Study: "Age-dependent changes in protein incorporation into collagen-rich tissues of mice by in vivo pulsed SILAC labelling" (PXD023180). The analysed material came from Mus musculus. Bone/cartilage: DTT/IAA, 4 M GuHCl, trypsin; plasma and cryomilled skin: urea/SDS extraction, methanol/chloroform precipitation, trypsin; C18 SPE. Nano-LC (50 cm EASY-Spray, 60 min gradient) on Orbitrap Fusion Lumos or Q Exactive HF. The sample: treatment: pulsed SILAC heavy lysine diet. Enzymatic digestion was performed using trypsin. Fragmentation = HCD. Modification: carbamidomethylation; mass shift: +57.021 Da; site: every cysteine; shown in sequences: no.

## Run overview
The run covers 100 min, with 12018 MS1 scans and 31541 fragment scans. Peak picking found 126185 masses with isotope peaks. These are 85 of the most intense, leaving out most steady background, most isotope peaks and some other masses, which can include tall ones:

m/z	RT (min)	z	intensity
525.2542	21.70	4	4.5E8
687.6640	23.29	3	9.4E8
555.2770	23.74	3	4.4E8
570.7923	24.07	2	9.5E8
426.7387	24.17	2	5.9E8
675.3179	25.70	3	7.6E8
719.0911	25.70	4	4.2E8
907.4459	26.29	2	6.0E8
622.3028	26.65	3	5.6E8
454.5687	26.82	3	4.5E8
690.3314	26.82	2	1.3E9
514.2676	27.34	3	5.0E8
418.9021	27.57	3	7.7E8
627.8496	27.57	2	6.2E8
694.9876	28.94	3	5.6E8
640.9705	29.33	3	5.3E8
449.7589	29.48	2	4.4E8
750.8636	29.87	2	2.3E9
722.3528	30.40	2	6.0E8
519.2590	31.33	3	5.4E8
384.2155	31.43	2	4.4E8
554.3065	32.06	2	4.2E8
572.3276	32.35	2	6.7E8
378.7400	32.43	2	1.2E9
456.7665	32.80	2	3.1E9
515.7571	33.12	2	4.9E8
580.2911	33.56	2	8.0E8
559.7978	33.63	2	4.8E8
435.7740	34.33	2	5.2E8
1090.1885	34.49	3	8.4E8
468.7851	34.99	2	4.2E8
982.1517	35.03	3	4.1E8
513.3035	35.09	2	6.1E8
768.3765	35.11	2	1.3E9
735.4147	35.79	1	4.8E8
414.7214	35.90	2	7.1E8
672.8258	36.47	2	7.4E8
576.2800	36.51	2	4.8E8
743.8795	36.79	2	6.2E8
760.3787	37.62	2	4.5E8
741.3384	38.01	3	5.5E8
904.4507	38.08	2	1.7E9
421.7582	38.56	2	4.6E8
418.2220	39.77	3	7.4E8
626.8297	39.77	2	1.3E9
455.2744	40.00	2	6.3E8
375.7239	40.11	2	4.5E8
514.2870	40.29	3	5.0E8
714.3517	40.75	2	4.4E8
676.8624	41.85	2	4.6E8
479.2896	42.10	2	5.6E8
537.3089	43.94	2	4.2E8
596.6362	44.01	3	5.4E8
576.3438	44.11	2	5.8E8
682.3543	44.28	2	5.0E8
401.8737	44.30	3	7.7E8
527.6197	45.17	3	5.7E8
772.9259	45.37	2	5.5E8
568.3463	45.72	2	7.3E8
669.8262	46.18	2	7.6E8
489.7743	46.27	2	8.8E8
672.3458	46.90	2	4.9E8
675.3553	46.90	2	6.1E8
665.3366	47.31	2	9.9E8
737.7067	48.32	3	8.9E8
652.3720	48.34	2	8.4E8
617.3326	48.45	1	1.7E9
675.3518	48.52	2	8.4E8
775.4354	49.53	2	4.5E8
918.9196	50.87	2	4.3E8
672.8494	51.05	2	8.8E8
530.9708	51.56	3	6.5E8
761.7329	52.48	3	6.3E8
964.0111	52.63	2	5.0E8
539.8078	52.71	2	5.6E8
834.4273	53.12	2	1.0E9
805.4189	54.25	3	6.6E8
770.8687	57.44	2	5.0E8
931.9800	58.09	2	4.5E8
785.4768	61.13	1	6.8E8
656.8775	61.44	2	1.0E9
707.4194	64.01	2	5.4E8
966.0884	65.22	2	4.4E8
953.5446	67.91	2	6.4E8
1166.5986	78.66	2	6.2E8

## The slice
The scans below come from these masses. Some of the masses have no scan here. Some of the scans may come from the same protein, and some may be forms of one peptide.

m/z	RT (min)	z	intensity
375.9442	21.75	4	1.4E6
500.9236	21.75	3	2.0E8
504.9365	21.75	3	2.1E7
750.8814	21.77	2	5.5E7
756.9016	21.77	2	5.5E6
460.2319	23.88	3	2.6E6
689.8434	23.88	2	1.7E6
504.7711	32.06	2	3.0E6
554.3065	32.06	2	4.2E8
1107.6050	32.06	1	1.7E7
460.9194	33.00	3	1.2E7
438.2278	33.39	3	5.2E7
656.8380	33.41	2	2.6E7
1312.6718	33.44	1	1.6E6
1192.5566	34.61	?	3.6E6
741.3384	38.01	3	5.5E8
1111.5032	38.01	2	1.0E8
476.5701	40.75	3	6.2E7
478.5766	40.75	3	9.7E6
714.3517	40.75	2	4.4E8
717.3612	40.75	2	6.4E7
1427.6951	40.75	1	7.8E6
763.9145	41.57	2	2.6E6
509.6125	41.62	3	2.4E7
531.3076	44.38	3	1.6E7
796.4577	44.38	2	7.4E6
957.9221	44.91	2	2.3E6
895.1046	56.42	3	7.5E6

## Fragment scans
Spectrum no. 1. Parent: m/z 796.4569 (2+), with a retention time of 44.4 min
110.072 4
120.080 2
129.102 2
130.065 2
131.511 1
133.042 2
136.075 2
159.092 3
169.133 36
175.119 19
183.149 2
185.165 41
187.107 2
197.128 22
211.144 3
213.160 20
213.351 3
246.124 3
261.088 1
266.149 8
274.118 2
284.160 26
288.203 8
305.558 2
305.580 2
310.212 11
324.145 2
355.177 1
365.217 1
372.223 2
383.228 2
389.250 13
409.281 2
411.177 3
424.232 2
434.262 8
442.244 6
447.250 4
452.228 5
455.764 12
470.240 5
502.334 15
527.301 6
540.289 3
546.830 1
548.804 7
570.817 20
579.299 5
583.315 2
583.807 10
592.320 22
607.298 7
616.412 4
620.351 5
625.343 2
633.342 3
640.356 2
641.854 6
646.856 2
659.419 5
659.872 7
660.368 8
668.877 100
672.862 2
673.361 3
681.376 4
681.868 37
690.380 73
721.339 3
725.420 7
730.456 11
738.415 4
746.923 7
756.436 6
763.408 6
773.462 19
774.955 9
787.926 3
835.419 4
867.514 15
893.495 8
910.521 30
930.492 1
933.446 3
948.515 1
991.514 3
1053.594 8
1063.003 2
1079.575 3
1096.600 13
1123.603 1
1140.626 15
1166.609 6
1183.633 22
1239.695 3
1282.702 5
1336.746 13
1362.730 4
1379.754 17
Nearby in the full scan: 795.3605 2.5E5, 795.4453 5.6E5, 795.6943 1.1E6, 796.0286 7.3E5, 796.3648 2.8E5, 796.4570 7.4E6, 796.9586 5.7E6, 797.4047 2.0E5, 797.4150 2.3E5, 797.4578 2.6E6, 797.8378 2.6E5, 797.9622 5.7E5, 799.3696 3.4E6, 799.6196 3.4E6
Interpretation: VLPVSWHNR[Deamidated]ITLR (prob. 90%)
Annotated peaks: 110.07 [imm(H)], 159.09 [imm(W)], 169.13 [int(PV-CO)], 175.12 [y1], 183.15 [int(LP-CO)], 185.17 [a2], 187.11 [int(VS)], 197.13 [int(PV)], 211.14 [int(LP)], 213.16 [b2], 246.12 [int(SW-CO)], 266.15 [int(PVS-H2O)], 274.12 [int(SW)], 284.16 [int(PVS)], 288.20 [y2], 310.21 [b3], 324.15 [int(WH)], 372.22 [y3-NH3], 389.25 [y3], 409.28 [b4], 411.18 [int(SWH)], 447.25 [y7-NH3++], 455.76 [y7++], 470.24 [int(PVSW)], 502.33 [y4], 540.29 [y8-NH3++], 548.80 [y8++], 583.32 [y9-H2O++], 583.81 [y9-NH3++], 592.32 [y9++], 607.30 [int(PVSWH)], 633.34 [y10-NH3++], 641.85 [y10++], 659.42 [y5], 681.38 [y11-H2O++], 681.87 [y11-NH3++], 690.38 [y11++], 721.34 [int(PVSWHN)], 738.42 [y12-NH3++], 746.92 [y12++], 756.44 [y6-NH3], 773.46 [y6], 893.50 [y7-NH3], 910.52 [y7], 1079.58 [y8-NH3], 1096.60 [y8], 1166.61 [y9-NH3], 1183.63 [y9], 1282.70 [y10], 1362.73 [y11-NH3], 1379.75 [y11]

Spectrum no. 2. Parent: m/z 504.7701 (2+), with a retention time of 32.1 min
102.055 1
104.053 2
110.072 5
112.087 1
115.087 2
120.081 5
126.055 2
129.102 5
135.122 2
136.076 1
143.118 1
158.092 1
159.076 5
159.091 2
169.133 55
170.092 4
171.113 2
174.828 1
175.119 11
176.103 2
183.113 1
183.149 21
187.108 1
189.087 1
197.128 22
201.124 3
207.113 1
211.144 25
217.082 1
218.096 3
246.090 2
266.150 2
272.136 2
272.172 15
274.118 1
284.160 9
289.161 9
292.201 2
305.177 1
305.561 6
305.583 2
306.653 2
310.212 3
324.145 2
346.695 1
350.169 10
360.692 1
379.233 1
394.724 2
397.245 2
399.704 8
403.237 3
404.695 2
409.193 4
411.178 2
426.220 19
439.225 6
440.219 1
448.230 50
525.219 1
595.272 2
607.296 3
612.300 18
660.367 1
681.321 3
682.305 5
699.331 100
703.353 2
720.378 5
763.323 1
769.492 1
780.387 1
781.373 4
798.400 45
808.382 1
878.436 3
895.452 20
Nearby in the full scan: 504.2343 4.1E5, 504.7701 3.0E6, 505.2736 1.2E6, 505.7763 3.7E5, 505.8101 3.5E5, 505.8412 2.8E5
Against scan 1, this peptide measures about 583.37 Da lighter. The peaks in common include scan 1's y1. Shifted by that mass, divided by the ion's charge: scan 1's y10 to 699.33 (y5 here), y10++ to 350.17 (y5++ here).
Interpretation: LPVSWHNR (prob. 99%)
Annotated peaks: 110.07 [imm(H)], 112.09 [imm(R-NH3)], 158.09 [y1-NH3], 159.09 [imm(W)], 169.13 [int(PV-CO)], 175.12 [y1], 183.15 [a2], 187.11 [int(VS)], 197.13 [int(PV)], 211.14 [b2], 266.15 [int(PVS-H2O)], 272.14 [y2-NH3], 274.12 [int(SW)], 284.16 [int(PVS)], 289.16 [y2], 292.20 [b3-H2O], 306.65 [y4++], 310.21 [b3], 324.15 [int(WH)], 350.17 [y5++], 360.69 [b6++], 379.23 [b4-H2O], 397.25 [b4], 399.70 [y6++], 409.19 [y3-NH3], 411.18 [int(SWH)], 426.22 [y3], 439.23 [y7-H2O++], 448.23 [y7++], 525.22 [int(SWHN)], 595.27 [y4-NH3], 607.30 [int(PVSWH)], 612.30 [y4], 681.32 [y5-H2O], 682.31 [y5-NH3], 699.33 [y5], 720.38 [b6], 780.39 [y6-H2O], 781.37 [y6-NH3], 798.40 [y6], 895.45 [y7]

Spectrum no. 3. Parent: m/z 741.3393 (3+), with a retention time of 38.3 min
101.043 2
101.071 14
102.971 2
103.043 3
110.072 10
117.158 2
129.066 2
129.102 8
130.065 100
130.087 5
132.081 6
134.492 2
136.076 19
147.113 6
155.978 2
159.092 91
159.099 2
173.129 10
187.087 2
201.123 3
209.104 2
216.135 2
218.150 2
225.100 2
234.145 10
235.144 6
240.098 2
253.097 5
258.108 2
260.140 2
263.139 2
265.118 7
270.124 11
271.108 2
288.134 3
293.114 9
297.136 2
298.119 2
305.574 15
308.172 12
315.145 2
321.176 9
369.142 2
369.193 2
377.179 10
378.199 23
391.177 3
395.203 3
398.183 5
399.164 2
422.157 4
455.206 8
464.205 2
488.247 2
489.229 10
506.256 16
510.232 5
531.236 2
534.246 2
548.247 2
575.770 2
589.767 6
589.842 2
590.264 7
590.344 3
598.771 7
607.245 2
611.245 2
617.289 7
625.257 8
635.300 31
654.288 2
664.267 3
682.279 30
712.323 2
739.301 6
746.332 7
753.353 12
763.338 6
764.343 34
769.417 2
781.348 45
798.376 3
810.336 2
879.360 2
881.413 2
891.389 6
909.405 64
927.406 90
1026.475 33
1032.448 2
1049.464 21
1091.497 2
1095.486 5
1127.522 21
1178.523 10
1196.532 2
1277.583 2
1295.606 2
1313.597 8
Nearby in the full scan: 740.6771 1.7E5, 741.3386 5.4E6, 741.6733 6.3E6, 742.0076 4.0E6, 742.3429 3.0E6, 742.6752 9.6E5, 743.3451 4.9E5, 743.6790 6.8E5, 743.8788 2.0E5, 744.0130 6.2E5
Interpretation: VAHSDDGVQWTVYEEQGSSK (prob. 99%)
Annotated peaks: 101.07 [imm(Q)], 110.07 [imm(H)], 129.10 [y1-H2O], 130.09 [y1-NH3], 136.08 [imm(Y)], 147.11 [y1], 159.09 [imm(W)], 173.13 [int(TV-CO)], 201.12 [int(TV)], 209.10 [int(AH)], 216.14 [y2-H2O], 225.10 [int(HS)], 234.15 [y2], 235.14 [int(VY-CO)], 240.10 [int(EQ-H2O)], 258.11 [int(EQ)], 260.14 [int(WT-CO)], 263.14 [int(VY)], 265.12 [int(YE-CO)], 270.12 [int(WT-H2O)], 288.13 [int(WT)], 293.11 [int(YE)], 308.17 [b3], 315.15 [int(QW)], 321.18 [y3], 378.20 [y4], 391.18 [b8++], 395.20 [b4], 422.16 [int(YEE)], 455.21 [b9++], 464.21 [y8++], 488.25 [y5-H2O], 489.23 [y5-NH3], 506.26 [y5], 510.23 [b5], 548.25 [b10++], 589.77 [b11-H2O++], 590.26 [b11-H2O++ 13C], 598.77 [b11++], 607.25 [b6-H2O], 617.29 [y6-H2O], 625.26 [b6], 635.30 [y6], 654.29 [a7], 664.27 [b7-H2O], 682.28 [b7], 712.32 [y12-H2O++], 746.33 [y7-H2O], 753.35 [a8], 763.34 [b8-H2O], 764.34 [y7], 781.35 [b8], 881.41 [a9], 891.39 [b9-H2O], 909.41 [b9], 927.41 [y8], 1026.48 [y9], 1095.49 [b10], 1127.52 [y10], 1178.52 [b11-H2O], 1196.53 [b11], 1277.58 [b12-H2O], 1295.61 [b12], 1313.60 [y11]

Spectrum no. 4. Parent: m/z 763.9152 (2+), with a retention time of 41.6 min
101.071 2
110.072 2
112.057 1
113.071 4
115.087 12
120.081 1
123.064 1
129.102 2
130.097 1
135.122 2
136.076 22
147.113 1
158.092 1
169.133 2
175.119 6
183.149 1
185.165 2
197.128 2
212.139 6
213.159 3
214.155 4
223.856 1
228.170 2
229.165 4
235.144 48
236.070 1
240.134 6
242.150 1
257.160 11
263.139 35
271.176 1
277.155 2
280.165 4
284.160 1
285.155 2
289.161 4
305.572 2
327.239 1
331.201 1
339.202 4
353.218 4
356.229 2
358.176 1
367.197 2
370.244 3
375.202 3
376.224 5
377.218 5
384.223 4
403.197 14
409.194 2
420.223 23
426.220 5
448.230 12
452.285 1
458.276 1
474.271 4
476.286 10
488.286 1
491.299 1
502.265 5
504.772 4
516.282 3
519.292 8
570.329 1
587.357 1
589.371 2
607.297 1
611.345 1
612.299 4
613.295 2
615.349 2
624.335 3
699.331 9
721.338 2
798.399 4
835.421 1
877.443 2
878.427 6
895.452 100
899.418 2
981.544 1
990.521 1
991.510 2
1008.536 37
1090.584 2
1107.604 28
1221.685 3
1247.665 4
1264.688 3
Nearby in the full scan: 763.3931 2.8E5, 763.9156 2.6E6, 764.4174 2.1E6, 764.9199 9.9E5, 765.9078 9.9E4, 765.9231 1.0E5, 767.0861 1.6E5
Compared with scan 2, this peptide measures about 518.29 Da heavier. The peaks in common include scan 2's y1, y2, y3, y4, y5, y6, y7 and y7++.
Interpretation: YVR[Deamidated]VLPVSWHNR (prob. 90%)
Annotated peaks: 110.07 [imm(H)], 136.08 [imm(Y)], 158.09 [y1-NH3], 169.13 [int(PV-CO)], 175.12 [y1], 185.17 [int(VL-CO)], 197.13 [int(PV)], 213.16 [int(VL)], 229.17 [int(VR[Deamidated]-CO)], 235.14 [a2], 257.16 [int(VR[Deamidated])], 263.14 [b2], 284.16 [int(PVS)], 289.16 [y2], 356.23 [int(VR[Deamidated]V)], 370.24 [int(R[Deamidated]VL)], 403.20 [b3-NH3], 409.19 [y3-NH3], 420.22 [b3], 426.22 [y3], 448.23 [y7++], 491.30 [a4], 502.27 [b4-NH3], 504.77 [y8++], 519.29 [b4], 607.30 [int(PVSWH)], 612.30 [y4], 613.30 [y4 13C], 615.35 [b5-NH3], 624.34 [y10-NH3++], 699.33 [y5], 721.34 [int(PVSWHN)], 798.40 [y6], 877.44 [y7-H2O], 878.43 [y7-NH3], 895.45 [y7], 990.52 [y8-H2O], 991.51 [y8-NH3], 1008.54 [y8], 1090.58 [y9-NH3], 1107.60 [y9], 1247.67 [y10-NH3], 1264.69 [y10]

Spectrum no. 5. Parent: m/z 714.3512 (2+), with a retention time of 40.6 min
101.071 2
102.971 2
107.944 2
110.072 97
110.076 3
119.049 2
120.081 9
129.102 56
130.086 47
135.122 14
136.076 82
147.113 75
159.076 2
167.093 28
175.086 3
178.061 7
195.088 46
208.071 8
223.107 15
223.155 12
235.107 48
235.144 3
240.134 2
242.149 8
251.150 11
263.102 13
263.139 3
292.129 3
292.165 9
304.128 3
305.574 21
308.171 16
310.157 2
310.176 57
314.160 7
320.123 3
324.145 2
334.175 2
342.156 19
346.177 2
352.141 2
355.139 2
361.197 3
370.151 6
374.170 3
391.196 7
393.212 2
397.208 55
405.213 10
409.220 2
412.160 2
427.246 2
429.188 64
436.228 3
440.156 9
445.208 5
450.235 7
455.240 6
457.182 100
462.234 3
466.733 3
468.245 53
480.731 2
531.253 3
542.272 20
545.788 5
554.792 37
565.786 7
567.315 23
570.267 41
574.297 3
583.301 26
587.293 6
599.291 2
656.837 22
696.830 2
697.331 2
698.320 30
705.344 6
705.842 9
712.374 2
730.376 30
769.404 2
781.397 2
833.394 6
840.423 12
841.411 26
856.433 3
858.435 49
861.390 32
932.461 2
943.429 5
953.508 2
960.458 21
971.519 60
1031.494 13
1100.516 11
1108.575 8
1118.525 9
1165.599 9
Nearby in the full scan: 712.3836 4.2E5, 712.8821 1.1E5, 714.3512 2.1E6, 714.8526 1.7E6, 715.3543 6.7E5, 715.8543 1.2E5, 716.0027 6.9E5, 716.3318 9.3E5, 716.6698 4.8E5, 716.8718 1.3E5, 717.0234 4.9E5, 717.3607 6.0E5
Interpretation: DFGHIQYVASYK (prob. 99%)
Annotated peaks: 101.07 [imm(Q)], 110.07 [imm(H)], 120.08 [imm(F)], 129.10 [y1-H2O], 130.09 [y1-NH3], 136.08 [imm(Y)], 147.11 [y1], 159.08 [int(AS)], 167.09 [int(GH-CO)], 195.09 [int(GH)], 223.16 [int(HI-CO)], 235.11 [a2], 235.14 [int(YV-CO)], 242.15 [int(IQ)], 251.15 [int(HI)], 263.10 [b2], 263.14 [int(YV)], 292.13 [a3], 292.17 [y2-H2O], 308.17 [int(GHI)], 310.18 [y2], 320.12 [b3], 334.18 [int(YVA)], 342.16 [int(FGH)], 391.20 [int(QYV)], 397.21 [y3], 405.21 [int(IQY)], 429.19 [a4], 436.23 [int(GHIQ)], 450.24 [y4-H2O], 455.24 [int(FGHI)], 457.18 [b4], 462.23 [int(QYVA)], 468.25 [y4], 480.73 [b8++], 542.27 [a5], 545.79 [y9-H2O++], 554.79 [y9++], 567.32 [y5], 570.27 [b5], 574.30 [y10-H2O++], 583.30 [y10++], 656.84 [y11++], 698.32 [b6], 705.34 [p-H2O++], 705.84 [p-NH3++], 730.38 [y6], 833.39 [a7], 840.42 [y7-H2O], 841.41 [y7-NH3], 858.44 [y7], 861.39 [b7], 932.46 [a8], 943.43 [b8-NH3], 953.51 [y8-H2O], 960.46 [b8], 971.52 [y8], 1031.49 [b9], 1100.52 [b10-H2O], 1108.58 [y9], 1118.53 [b10], 1165.60 [y10]

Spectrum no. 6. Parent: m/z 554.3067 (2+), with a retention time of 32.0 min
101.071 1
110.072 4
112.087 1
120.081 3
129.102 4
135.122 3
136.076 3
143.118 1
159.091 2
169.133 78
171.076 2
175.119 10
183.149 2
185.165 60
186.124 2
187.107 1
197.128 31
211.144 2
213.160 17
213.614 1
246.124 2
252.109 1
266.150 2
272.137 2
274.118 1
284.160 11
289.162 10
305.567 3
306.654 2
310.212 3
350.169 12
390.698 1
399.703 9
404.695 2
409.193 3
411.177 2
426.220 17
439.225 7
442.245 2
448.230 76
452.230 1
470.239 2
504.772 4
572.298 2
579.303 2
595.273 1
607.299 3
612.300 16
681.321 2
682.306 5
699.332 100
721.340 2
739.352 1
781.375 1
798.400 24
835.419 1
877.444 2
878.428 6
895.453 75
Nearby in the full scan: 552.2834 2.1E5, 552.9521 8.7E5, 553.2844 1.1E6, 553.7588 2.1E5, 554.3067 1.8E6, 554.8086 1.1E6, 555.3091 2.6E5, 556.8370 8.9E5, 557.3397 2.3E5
Compared with scan 2, this peptide measures about 99.07 Da heavier. The two peak together, so the shorter may have broken off the longer in the ion source. Recurring here: that scan's y4, y4++, y5, y5++, y6, y6++, y7 and y7++. Moved by the same mass: that scan's b2 to 310.21 (b3 here).
Interpretation: VLPVSWHNR (prob. 99%)
Annotated peaks: 110.07 [imm(H)], 112.09 [imm(R-NH3)], 159.09 [imm(W)], 169.13 [int(PV-CO)], 175.12 [y1], 183.15 [int(LP-CO)], 185.17 [a2], 187.11 [int(VS)], 197.13 [int(PV)], 211.14 [int(LP)], 213.16 [b2], 246.12 [int(SW-CO)], 252.11 [int(HN)], 266.15 [int(PVS-H2O)], 272.14 [y2-NH3], 274.12 [int(SW)], 284.16 [int(PVS)], 289.16 [y2], 306.65 [y4++], 310.21 [b3], 350.17 [y5++], 390.70 [y6-H2O++], 399.70 [y6++], 409.19 [y3-NH3], 411.18 [int(SWH)], 426.22 [y3], 439.23 [y7-H2O++], 448.23 [y7++], 470.24 [int(PVSW)], 504.77 [y8++], 595.27 [y4-NH3], 607.30 [int(PVSWH)], 612.30 [y4], 681.32 [y5-H2O], 682.31 [y5-NH3], 699.33 [y5], 721.34 [int(PVSWHN)], 781.38 [y6-NH3], 798.40 [y6], 877.44 [y7-H2O], 878.43 [y7-NH3], 895.45 [y7]

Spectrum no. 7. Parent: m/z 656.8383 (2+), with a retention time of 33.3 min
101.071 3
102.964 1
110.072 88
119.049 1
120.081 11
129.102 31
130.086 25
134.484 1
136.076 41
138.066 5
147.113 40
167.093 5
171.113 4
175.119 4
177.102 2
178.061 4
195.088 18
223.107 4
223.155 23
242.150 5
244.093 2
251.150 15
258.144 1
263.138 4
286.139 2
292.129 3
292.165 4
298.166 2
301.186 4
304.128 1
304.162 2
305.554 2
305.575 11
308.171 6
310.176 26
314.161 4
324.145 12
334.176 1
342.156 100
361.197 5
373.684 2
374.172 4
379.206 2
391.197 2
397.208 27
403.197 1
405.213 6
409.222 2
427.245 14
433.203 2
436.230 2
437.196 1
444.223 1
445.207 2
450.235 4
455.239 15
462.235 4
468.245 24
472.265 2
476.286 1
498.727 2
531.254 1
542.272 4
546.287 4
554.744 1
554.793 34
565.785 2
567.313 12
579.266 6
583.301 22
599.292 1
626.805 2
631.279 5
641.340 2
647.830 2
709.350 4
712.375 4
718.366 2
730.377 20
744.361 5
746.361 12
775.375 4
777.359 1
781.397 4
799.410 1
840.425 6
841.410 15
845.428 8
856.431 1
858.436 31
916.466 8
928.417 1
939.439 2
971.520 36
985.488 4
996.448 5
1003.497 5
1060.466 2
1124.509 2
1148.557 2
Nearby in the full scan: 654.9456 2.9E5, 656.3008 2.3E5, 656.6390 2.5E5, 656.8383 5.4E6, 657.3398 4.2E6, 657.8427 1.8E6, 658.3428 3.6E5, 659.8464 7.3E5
Against scan 5, this peptide measures about 115.03 Da lighter. Shared peaks include scan 5's y2, y3, y4, y5, y6, y7, y8 and y9++. Moved by the same mass: that scan's b4 to 342.16 (b3 here), b5 to 455.24 (b4 here), b6 to 583.30 (b5 here), b7 to 746.36 (b6 here), b8 to 845.43 (b7 here).
Interpretation: FGHIQYVASYK (prob. 99%)
Annotated peaks: 101.07 [imm(Q)], 110.07 [imm(H)], 120.08 [imm(F)], 129.10 [y1-H2O], 130.09 [y1-NH3], 136.08 [imm(Y)], 147.11 [y1], 167.09 [int(GH-CO)], 171.11 [int(VA)], 177.10 [a2], 195.09 [int(GH)], 223.16 [int(HI-CO)], 242.15 [int(IQ)], 251.15 [int(HI)], 258.14 [int(VAS)], 263.14 [int(YV)], 292.13 [int(QY)], 292.17 [y2-H2O], 308.17 [int(GHI)], 310.18 [y2], 314.16 [a3], 324.15 [b3-H2O], 334.18 [int(YVA)], 342.16 [b3], 373.68 [b6++], 379.21 [int(HIQ)], 391.20 [int(QYV)], 397.21 [y3], 405.21 [int(IQY)], 427.25 [a4], 436.23 [int(GHIQ)], 450.24 [y4-H2O], 455.24 [b4], 462.24 [int(QYVA)], 468.25 [y4], 542.27 [int(HIQY)], 554.79 [y9++], 567.31 [y5], 583.30 [b5], 647.83 [p-H2O++], 718.37 [a6], 730.38 [y6], 746.36 [b6], 840.43 [y7-H2O], 841.41 [y7-NH3], 845.43 [b7], 858.44 [y7], 916.47 [b8], 971.52 [y8], 985.49 [b9-H2O], 1003.50 [b9], 1148.56 [b10-H2O]

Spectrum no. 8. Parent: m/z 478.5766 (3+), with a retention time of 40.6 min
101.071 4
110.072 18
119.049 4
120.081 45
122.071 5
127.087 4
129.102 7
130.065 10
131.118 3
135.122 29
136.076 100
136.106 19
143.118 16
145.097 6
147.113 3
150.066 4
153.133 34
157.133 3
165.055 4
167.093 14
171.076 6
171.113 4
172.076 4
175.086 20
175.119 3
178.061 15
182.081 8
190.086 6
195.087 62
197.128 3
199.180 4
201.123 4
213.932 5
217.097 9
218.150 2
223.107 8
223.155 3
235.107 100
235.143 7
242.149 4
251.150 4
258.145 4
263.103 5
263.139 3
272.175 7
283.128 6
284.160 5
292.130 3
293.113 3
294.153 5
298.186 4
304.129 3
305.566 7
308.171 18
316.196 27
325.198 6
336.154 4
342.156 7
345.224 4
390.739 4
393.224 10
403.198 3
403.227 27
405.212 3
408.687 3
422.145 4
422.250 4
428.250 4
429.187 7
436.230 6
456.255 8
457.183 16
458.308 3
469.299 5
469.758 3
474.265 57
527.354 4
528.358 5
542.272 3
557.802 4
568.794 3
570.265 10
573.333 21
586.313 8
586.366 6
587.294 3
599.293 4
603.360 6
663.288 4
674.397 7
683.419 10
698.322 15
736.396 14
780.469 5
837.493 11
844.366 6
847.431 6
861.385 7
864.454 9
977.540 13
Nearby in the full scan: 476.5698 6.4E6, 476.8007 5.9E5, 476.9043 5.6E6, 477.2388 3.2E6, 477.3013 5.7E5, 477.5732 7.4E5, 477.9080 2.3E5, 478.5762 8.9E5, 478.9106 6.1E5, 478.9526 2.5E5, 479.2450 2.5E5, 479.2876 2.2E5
Relative to scan 5, this peptide measures about 6.02 Da heavier. Shared peaks include that scan's b2, b4, b5, b6 and b7. Shifted by that mass: scan 5's y1 to 153.13, y2 to 316.20, y3 to 403.23, y4 to 474.27, y5 to 573.33.
Interpretation: DFGHIQYVASYK[Label:13C(6)] (prob. 99%)
Annotated peaks: 101.07 [imm(Q)], 110.07 [imm(H)], 120.08 [imm(F)], 135.12 [y1-H2O], 136.08 [imm(Y)], 136.11 [y1-NH3], 143.12 [int(VA-CO)], 153.13 [y1], 167.09 [int(GH-CO)], 171.11 [int(VA)], 195.09 [int(GH)], 223.16 [int(HI-CO)], 235.11 [a2], 235.14 [int(YV-CO)], 242.15 [int(IQ)], 251.15 [int(HI)], 258.15 [int(VAS)], 263.10 [b2], 263.14 [int(YV)], 292.13 [a3], 298.19 [y2-H2O], 308.17 [int(GHI)], 316.20 [y2], 342.16 [int(FGH)], 403.23 [y3], 405.21 [int(IQY)], 429.19 [a4], 436.23 [int(GHIQ)], 456.26 [y4-H2O], 457.18 [b4], 474.27 [y4], 542.27 [a5], 557.80 [y9++], 570.27 [b5], 573.33 [y5], 586.31 [y10++], 698.32 [b6], 736.40 [y6], 844.37 [b7-NH3], 847.43 [y7-NH3], 861.39 [b7], 864.45 [y7], 977.54 [y8]

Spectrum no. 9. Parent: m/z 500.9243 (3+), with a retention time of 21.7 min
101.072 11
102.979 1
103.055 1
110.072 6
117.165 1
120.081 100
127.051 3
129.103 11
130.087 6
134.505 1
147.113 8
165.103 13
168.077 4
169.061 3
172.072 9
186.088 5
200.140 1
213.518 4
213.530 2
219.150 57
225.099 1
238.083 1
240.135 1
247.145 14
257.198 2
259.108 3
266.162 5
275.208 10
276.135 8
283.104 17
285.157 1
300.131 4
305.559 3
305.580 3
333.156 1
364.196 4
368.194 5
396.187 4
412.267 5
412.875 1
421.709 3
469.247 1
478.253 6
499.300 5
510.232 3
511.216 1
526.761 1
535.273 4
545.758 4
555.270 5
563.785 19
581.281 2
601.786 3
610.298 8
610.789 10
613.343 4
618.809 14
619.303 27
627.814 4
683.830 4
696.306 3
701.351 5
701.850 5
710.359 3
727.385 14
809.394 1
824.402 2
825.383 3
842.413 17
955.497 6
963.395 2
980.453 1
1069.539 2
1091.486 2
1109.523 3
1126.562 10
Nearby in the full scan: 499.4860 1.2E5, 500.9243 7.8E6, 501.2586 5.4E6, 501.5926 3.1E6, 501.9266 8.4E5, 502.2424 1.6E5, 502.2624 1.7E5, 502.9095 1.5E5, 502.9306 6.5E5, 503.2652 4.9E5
Interpretation: VFQGNLDNNSHKK (prob. 99%)
Annotated peaks: 101.07 [imm(Q)], 110.07 [imm(H)], 120.08 [imm(F)], 129.10 [y1-H2O], 130.09 [y1-NH3], 147.11 [y1], 172.07 [int(GN)], 186.09 [int(QG)], 219.15 [a2], 225.10 [int(SH)], 247.15 [b2], 257.20 [y2-H2O], 266.16 [int(HK)], 275.21 [y2], 276.14 [int(FQ)], 285.16 [int(GNL)], 300.13 [int(QGN)], 333.16 [int(FQG)], 364.20 [y6++], 412.27 [y3], 421.71 [y7++], 469.25 [y8-H2O++], 478.25 [y8++], 499.30 [y4], 526.76 [y9-NH3++], 535.27 [y9++], 555.27 [y10-NH3++], 563.79 [y10++], 613.34 [y5], 618.81 [y11-H2O++], 619.30 [y11-NH3++], 627.81 [y11++], 701.35 [y12++], 701.85 [y12++ 13C], 710.36 [y6-NH3], 727.39 [y6], 824.40 [y7-H2O], 825.38 [y7-NH3], 842.41 [y7], 955.50 [y8], 1069.54 [y9], 1126.56 [y10]

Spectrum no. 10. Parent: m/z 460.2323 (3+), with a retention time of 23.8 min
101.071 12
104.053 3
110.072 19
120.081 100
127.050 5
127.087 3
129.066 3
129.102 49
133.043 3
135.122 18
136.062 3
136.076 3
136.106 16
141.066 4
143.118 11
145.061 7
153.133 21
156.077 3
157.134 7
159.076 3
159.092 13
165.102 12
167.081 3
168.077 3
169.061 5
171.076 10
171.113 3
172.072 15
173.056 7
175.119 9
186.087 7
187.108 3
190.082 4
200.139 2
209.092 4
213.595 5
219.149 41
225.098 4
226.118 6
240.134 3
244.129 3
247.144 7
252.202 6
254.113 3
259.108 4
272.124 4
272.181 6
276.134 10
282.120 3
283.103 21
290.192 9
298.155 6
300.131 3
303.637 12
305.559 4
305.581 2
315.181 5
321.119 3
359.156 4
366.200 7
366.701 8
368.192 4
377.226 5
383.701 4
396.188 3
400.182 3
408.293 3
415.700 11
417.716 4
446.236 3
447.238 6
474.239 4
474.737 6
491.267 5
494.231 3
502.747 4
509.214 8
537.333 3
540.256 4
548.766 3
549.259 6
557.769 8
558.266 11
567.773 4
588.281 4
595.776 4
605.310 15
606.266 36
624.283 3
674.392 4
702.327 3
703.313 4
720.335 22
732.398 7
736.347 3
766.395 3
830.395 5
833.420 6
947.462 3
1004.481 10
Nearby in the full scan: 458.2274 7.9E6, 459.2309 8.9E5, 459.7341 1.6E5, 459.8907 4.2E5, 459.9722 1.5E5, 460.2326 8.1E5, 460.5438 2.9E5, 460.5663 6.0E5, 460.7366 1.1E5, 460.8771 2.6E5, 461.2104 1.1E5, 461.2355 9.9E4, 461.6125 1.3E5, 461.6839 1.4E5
Relative to scan 9, the neutral mass is about 122.08 Da lighter. Recurring here: that scan's b2. Moved by the same mass: scan 9's y2 to 153.13 (y1 here), y3 to 290.19 (y2 here), y4 to 377.23 (y3 here), y5 to 491.27 (y4 here), y6 to 605.31 (y5 here).
Interpretation: VFQGNLDNNSHK[Label:13C(6)] (prob. 99%)
Annotated peaks: 101.07 [imm(Q)], 110.07 [imm(H)], 120.08 [imm(F)], 135.12 [y1-H2O], 136.11 [y1-NH3], 153.13 [y1], 219.15 [a2], 247.14 [b2], 272.18 [y2-H2O], 290.19 [y2], 300.13 [int(QGN)], 377.23 [y3], 400.18 [int(GNLD)], 474.24 [y8++], 491.27 [y4], 494.23 [y9-NH3++], 502.75 [y9++], 557.77 [y10-H2O++], 558.27 [y10-NH3++], 588.28 [y5-NH3], 605.31 [y5], 702.33 [y6-H2O], 703.31 [y6-NH3], 720.34 [y6], 833.42 [y7], 947.46 [y8], 1004.48 [y9]

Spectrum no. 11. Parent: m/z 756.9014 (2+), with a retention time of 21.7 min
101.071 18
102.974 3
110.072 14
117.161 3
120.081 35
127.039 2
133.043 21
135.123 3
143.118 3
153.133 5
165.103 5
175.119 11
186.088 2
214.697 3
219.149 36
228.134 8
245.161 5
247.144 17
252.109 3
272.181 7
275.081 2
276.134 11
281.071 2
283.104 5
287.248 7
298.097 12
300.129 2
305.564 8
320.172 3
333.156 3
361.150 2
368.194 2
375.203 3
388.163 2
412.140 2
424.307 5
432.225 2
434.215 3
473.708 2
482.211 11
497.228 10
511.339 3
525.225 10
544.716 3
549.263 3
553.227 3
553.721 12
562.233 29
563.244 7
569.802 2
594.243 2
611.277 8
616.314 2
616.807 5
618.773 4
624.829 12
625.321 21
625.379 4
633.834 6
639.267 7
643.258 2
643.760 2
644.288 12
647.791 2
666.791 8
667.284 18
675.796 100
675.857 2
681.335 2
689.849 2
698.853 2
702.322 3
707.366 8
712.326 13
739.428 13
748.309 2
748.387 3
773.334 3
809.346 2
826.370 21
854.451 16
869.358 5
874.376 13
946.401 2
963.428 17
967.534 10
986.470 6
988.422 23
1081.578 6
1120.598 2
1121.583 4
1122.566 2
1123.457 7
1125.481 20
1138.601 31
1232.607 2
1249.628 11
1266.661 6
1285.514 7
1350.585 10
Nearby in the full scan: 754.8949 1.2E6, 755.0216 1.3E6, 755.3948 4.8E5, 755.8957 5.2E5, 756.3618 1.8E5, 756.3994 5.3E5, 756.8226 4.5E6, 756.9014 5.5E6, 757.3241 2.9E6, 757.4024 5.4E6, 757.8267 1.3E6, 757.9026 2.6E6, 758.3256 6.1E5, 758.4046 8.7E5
Against scan 9, this peptide measures about 12.04 Da heavier. The peaks in common include that scan's b2. Shifted by that mass: scan 9's y2 to 287.25, y3 to 424.31, y4 to 511.34, y5 to 625.38, y6 to 739.43.
Interpretation: VFQGNLDNNSHK[Label:13C(6)]K[Label:13C(6)] (prob. 99%)
Annotated peaks: 101.07 [imm(Q)], 110.07 [imm(H)], 120.08 [imm(F)], 135.12 [y1-H2O], 153.13 [y1], 219.15 [a2], 247.14 [b2], 287.25 [y2], 300.13 [int(QGN)], 333.16 [int(FQG)], 375.20 [b3], 424.31 [y3], 432.23 [b4], 511.34 [y4], 569.80 [y10++], 624.83 [y11-H2O++], 625.32 [y11-NH3++], 625.38 [y5], 633.83 [y11++], 698.85 [y12-NH3++], 707.37 [y12++], 739.43 [y6], 748.39 [p-NH3++], 854.45 [y7], 967.53 [y8], 1081.58 [y9], 1120.60 [y10-H2O], 1121.58 [y10-NH3], 1138.60 [y10], 1249.63 [y11-NH3], 1266.66 [y11]

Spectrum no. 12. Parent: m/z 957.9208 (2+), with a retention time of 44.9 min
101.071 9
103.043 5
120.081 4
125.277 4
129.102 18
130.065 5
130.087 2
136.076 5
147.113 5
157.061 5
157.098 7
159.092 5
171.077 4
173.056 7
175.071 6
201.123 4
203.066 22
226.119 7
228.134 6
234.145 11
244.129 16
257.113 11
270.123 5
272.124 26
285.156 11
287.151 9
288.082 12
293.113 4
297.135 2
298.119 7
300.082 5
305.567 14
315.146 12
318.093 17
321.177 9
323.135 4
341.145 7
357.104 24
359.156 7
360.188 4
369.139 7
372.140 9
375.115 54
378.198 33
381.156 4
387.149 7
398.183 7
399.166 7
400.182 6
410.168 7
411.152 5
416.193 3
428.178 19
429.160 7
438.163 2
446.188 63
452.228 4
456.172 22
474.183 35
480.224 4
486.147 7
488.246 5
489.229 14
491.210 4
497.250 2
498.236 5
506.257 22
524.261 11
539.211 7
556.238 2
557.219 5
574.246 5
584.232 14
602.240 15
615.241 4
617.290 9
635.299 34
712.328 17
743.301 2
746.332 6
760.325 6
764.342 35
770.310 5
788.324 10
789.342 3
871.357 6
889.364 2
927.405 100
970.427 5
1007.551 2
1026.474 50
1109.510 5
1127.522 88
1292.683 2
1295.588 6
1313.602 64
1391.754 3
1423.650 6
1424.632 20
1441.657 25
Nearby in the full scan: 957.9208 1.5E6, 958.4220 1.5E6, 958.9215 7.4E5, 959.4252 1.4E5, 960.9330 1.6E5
Relative to scan 3, the neutral mass is about 307.17 Da lighter. Recurring here: that scan's y4, y5, y6, y7, y8, y9, y10 and y11. Shifted by that mass: that scan's b5 to 203.07 (b2 here), b6 to 318.09 (b3 here), b7 to 375.12 (b4 here), b8 to 474.18 (b5 here), b9 to 602.24 (b6 here).
Interpretation: SDDGVQWTVYEEQGSSK (prob. 99%)
Annotated peaks: 101.07 [imm(Q)], 129.10 [y1-H2O], 130.09 [y1-NH3], 136.08 [imm(Y)], 147.11 [y1], 157.10 [int(GV)], 159.09 [imm(W)], 173.06 [int(DG)], 175.07 [a2], 201.12 [int(TV)], 203.07 [b2], 228.13 [int(VQ)], 234.15 [y2], 272.12 [int(DGV)], 285.16 [int(GVQ)], 287.15 [int(QW-CO)], 288.08 [int(DDG)], 293.11 [int(YE)], 300.08 [b3-H2O], 315.15 [int(QW)], 318.09 [b3], 321.18 [y3], 357.10 [b4-H2O], 360.19 [y4-H2O], 369.14 [int(EEQ-H2O)], 375.12 [b4], 378.20 [y4], 387.15 [int(EEQ)], 398.18 [int(QWT-H2O)], 400.18 [int(DGVQ)], 416.19 [int(QWT)], 446.19 [a5], 456.17 [b5-H2O], 474.18 [b5], 488.25 [y5-H2O], 489.23 [y5-NH3], 506.26 [y5], 574.25 [a6], 584.23 [b6-H2O], 602.24 [b6], 617.29 [y6-H2O], 635.30 [y6], 712.33 [y12-H2O++], 746.33 [y7-H2O], 760.33 [a7], 764.34 [y7], 770.31 [b7-H2O], 788.32 [b7], 871.36 [b8-H2O], 889.36 [b8], 927.41 [y8], 970.43 [b9-H2O], 1026.47 [y9], 1109.51 [y10-H2O], 1127.52 [y10], 1295.59 [y11-H2O], 1313.60 [y11], 1423.65 [y12-H2O], 1424.63 [y12-NH3], 1441.66 [y12]

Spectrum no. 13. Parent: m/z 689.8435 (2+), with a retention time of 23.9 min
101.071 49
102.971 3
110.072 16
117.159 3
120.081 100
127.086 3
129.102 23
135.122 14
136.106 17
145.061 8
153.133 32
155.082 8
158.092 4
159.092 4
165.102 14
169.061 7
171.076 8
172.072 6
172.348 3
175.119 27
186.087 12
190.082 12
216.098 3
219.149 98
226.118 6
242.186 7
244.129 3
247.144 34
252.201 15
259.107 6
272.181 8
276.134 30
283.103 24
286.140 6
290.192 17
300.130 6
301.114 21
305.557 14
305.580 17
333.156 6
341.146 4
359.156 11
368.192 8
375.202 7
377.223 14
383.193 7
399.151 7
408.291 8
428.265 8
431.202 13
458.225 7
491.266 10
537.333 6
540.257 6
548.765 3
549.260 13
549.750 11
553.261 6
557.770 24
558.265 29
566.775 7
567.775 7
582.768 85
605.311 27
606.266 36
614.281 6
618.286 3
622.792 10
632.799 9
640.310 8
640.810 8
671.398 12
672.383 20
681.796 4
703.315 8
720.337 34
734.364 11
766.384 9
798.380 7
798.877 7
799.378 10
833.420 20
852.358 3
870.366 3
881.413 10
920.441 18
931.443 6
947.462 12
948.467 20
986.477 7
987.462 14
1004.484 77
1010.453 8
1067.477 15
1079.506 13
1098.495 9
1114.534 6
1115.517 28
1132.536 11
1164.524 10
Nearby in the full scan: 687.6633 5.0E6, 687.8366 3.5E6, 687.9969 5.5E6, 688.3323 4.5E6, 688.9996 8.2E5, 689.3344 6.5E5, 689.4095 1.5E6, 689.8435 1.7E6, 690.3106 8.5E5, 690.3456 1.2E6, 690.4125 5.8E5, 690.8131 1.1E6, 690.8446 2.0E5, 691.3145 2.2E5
The same neutral mass as scan 10, in a different charge state and at about the same time. The peaks in common include scan 10's y2, y3, y4, y5, y6, y7, y8 and y9.
Interpretation: VFQGNLDNNSHK[Label:13C(6)] (prob. 99%)
Annotated peaks: 101.07 [imm(Q)], 110.07 [imm(H)], 120.08 [imm(F)], 135.12 [y1-H2O], 136.11 [y1-NH3], 153.13 [y1], 158.09 [int(QG-CO)], 172.07 [int(GN)], 186.09 [int(QG)], 219.15 [a2], 247.14 [b2], 272.18 [y2-H2O], 276.13 [int(FQ)], 290.19 [y2], 300.13 [int(QGN)], 333.16 [int(FQG)], 375.20 [b3], 377.22 [y3], 491.27 [y4], 557.77 [y10-H2O++], 558.27 [y10-NH3++], 566.78 [y10++], 605.31 [y5], 640.31 [y11++], 640.81 [y11++ 13C], 703.32 [y6-NH3], 720.34 [y6], 833.42 [y7], 947.46 [y8], 986.48 [y9-H2O], 987.46 [y9-NH3], 1004.48 [y9], 1114.53 [y10-H2O], 1115.52 [y10-NH3], 1132.54 [y10]

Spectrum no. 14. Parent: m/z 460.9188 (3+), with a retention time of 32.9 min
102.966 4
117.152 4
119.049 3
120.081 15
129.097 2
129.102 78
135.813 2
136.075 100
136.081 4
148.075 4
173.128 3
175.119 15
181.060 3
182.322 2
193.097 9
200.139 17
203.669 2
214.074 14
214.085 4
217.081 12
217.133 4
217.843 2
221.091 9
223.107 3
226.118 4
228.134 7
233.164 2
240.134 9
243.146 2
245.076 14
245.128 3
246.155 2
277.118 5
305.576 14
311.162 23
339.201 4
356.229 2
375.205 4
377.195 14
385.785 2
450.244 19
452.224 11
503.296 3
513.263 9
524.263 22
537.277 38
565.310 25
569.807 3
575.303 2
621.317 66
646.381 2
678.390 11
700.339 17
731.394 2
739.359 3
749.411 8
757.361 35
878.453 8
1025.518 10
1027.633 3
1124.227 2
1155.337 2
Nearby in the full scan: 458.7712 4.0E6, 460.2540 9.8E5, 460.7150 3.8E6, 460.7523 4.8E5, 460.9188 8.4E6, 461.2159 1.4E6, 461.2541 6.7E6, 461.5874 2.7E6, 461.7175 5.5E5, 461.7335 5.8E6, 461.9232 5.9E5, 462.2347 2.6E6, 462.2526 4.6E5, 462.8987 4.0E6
Interpretation: KNIFEKPFMAR (prob. 99%)
Annotated peaks: 120.08 [imm(F)], 175.12 [y1], 226.12 [b2-NH3], 243.15 [b2], 246.16 [y2], 311.16 [y5++], 339.20 [b3-NH3], 356.23 [b3], 375.21 [y6++], 377.20 [y3], 503.30 [b4], 513.26 [y8++], 524.26 [y4], 569.81 [y9++], 621.32 [y5], 749.41 [y6], 878.45 [y7], 1025.52 [y8]

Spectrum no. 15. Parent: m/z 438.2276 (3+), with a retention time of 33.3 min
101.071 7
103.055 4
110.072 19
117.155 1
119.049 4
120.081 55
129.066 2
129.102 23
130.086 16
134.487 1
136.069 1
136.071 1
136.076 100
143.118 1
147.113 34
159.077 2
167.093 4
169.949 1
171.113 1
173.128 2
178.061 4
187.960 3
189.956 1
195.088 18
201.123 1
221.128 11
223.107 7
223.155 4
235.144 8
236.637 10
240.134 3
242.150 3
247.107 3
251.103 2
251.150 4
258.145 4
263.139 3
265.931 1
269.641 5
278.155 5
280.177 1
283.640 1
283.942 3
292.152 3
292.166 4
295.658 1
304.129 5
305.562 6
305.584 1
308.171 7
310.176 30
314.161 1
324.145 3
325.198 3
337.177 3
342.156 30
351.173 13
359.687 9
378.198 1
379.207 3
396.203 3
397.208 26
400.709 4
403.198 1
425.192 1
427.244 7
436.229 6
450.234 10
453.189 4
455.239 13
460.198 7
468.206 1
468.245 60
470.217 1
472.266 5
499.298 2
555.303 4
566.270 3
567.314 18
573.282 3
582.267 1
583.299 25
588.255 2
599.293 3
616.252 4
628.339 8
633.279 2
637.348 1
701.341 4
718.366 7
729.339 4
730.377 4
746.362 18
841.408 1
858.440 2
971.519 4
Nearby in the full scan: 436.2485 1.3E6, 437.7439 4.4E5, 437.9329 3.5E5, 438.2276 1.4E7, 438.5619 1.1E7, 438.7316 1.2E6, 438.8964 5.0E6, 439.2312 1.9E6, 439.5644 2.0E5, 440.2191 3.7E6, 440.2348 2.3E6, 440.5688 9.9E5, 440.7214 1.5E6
Same neutral mass as scan 7, at another charge and at about the same time. The peaks in common include that scan's y1, y2, y3, y4, y5, y6, y7 and y8.
Interpretation: FGHIQYVASYK (prob. 99%)
Annotated peaks: 101.07 [imm(Q)], 110.07 [imm(H)], 120.08 [imm(F)], 129.10 [y1-H2O], 130.09 [y1-NH3], 136.08 [imm(Y)], 143.12 [int(VA-CO)], 147.11 [y1], 159.08 [int(AS)], 167.09 [int(GH-CO)], 171.11 [int(VA)], 195.09 [int(GH)], 223.11 [int(SY-CO)], 223.16 [int(HI-CO)], 235.14 [int(YV-CO)], 240.13 [int(VAS-H2O)], 242.15 [int(IQ)], 251.10 [int(SY)], 251.15 [int(HI)], 258.15 [int(VAS)], 263.14 [int(YV)], 283.64 [b5-NH3++], 292.15 [b5++], 292.17 [y2-H2O], 308.17 [int(GHI)], 310.18 [y2], 314.16 [a3], 324.15 [b3-H2O], 342.16 [b3], 379.21 [int(HIQ)], 397.21 [y3], 427.24 [a4], 436.23 [int(GHIQ)], 450.23 [y4-H2O], 455.24 [b4], 468.25 [y4], 555.30 [a5], 566.27 [b5-NH3], 567.31 [y5], 583.30 [b5], 718.37 [a6], 729.34 [b6-NH3], 730.38 [y6], 746.36 [b6], 841.41 [y7-NH3], 858.44 [y7], 971.52 [y8]

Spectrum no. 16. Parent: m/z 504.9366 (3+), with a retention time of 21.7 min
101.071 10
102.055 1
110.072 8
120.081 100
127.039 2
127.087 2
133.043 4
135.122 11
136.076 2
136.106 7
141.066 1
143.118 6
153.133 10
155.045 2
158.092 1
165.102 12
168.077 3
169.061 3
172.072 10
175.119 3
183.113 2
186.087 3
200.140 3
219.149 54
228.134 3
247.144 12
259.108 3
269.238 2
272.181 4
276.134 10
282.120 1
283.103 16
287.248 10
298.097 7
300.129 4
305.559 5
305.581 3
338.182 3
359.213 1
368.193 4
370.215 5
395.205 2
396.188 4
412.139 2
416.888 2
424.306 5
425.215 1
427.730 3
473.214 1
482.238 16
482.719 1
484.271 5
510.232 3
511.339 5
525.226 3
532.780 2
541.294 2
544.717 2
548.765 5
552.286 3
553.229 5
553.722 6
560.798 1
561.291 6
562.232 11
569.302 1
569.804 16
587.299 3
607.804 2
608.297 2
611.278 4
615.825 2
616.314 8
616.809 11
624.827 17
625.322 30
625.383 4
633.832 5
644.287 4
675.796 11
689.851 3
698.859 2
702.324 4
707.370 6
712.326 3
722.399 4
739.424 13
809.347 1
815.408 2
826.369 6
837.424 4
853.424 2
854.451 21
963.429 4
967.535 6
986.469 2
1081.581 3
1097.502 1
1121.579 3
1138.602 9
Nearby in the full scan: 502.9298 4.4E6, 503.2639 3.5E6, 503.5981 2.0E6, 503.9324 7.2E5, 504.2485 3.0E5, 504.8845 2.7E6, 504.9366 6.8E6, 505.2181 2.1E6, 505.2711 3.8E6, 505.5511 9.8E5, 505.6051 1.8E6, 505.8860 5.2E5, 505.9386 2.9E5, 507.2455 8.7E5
The same neutral mass as scan 11, at another charge and at about the same time. Recurring here: that scan's y6, y7, y8, y9, y10, y10++, y11++ and y12++.
Interpretation: VFQGNLDNNSHK[Label:13C(6)]K[Label:13C(6)] (prob. 99%)
Annotated peaks: 101.07 [imm(Q)], 110.07 [imm(H)], 120.08 [imm(F)], 135.12 [y1-H2O], 136.11 [y1-NH3], 153.13 [y1], 158.09 [int(QG-CO)], 172.07 [int(GN)], 186.09 [int(QG)], 200.14 [int(NL-CO)], 219.15 [a2], 228.13 [int(NL)], 247.14 [b2], 269.24 [y2-H2O], 272.18 [int(HK[Label:13C(6)])], 276.13 [int(FQ)], 287.25 [y2], 300.13 [int(QGN)], 359.21 [int(SHK[Label:13C(6)])], 370.22 [y6++], 424.31 [y3], 427.73 [y7++], 484.27 [y8++], 511.34 [y4], 532.78 [y9-NH3++], 541.29 [y9++], 560.80 [y10-H2O++], 561.29 [y10-NH3++], 569.80 [y10++], 624.83 [y11-H2O++], 625.32 [y11-NH3++], 625.38 [y5], 633.83 [y11++], 698.86 [y12-NH3++], 707.37 [y12++], 722.40 [y6-NH3], 739.42 [y6], 837.42 [y7-NH3], 854.45 [y7], 967.54 [y8], 1081.58 [y9], 1121.58 [y10-NH3], 1138.60 [y10]

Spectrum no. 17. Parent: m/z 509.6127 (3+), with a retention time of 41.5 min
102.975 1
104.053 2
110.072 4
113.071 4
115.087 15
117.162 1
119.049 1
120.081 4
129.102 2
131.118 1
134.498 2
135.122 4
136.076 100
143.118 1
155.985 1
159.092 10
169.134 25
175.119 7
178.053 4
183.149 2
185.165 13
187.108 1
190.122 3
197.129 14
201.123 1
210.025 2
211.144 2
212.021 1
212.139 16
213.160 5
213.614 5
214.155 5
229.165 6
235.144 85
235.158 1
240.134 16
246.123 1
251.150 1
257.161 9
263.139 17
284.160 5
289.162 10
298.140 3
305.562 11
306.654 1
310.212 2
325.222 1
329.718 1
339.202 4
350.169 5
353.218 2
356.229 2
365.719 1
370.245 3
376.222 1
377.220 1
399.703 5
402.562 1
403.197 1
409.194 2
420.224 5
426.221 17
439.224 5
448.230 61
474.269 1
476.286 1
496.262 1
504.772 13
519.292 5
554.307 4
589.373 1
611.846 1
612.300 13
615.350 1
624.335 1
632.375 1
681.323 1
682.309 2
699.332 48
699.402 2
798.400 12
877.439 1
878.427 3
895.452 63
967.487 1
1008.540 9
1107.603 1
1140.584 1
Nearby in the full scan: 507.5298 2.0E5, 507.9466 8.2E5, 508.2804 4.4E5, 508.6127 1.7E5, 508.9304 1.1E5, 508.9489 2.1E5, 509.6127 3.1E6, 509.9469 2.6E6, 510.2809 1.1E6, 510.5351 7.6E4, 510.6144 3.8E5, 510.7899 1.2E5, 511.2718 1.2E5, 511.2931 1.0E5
Interpretation: unknown

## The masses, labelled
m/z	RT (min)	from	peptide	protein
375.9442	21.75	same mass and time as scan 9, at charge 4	VFQGNLDNNSHKK	Mfge8
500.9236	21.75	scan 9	VFQGNLDNNSHKK	Mfge8
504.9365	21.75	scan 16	VFQGNLDNNSHK[Label:13C(6)]K[Label:13C(6)]	Mfge8
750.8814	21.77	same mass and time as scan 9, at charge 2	VFQGNLDNNSHKK	Mfge8
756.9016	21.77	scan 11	VFQGNLDNNSHK[Label:13C(6)]K[Label:13C(6)]	Mfge8
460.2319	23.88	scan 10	VFQGNLDNNSHK[Label:13C(6)]	Mfge8
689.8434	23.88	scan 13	VFQGNLDNNSHK[Label:13C(6)]	Mfge8
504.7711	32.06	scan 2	LPVSWHNR	Mfge8
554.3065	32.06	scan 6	VLPVSWHNR	Mfge8
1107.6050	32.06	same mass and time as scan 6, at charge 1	VLPVSWHNR	Mfge8
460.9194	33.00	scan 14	KNIFEKPFMAR	Mfge8
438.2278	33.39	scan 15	FGHIQYVASYK	Mfge8
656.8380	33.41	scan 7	FGHIQYVASYK	Mfge8
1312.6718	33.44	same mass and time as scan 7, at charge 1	FGHIQYVASYK	Mfge8
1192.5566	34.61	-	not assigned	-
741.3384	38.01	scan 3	VAHSDDGVQWTVYEEQGSSK	Mfge8
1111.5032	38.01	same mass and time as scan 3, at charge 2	VAHSDDGVQWTVYEEQGSSK	Mfge8
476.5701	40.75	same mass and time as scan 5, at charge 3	DFGHIQYVASYK	Mfge8
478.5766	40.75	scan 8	DFGHIQYVASYK[Label:13C(6)]	Mfge8
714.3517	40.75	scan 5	DFGHIQYVASYK	Mfge8
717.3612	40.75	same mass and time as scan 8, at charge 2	DFGHIQYVASYK[Label:13C(6)]	Mfge8
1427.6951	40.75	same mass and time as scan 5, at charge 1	DFGHIQYVASYK	Mfge8
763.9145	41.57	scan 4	YVR[Deamidated]VLPVSWHNR	Mfge8
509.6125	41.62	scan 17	not assigned	-
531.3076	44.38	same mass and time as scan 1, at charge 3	VLPVSWHNR[Deamidated]ITLR	Mfge8
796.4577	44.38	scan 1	VLPVSWHNR[Deamidated]ITLR	Mfge8
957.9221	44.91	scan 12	SDDGVQWTVYEEQGSSK	Mfge8
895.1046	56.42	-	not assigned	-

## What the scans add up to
- Scans 1, 2, 3, 4, 5, 6, 7, 8, 9, 10, 11, 12, 13, 14, 15 and 16: 11 peptides of Lactadherin (Mfge8, P21956). These scans cover residues 387-457 of its 463 residues.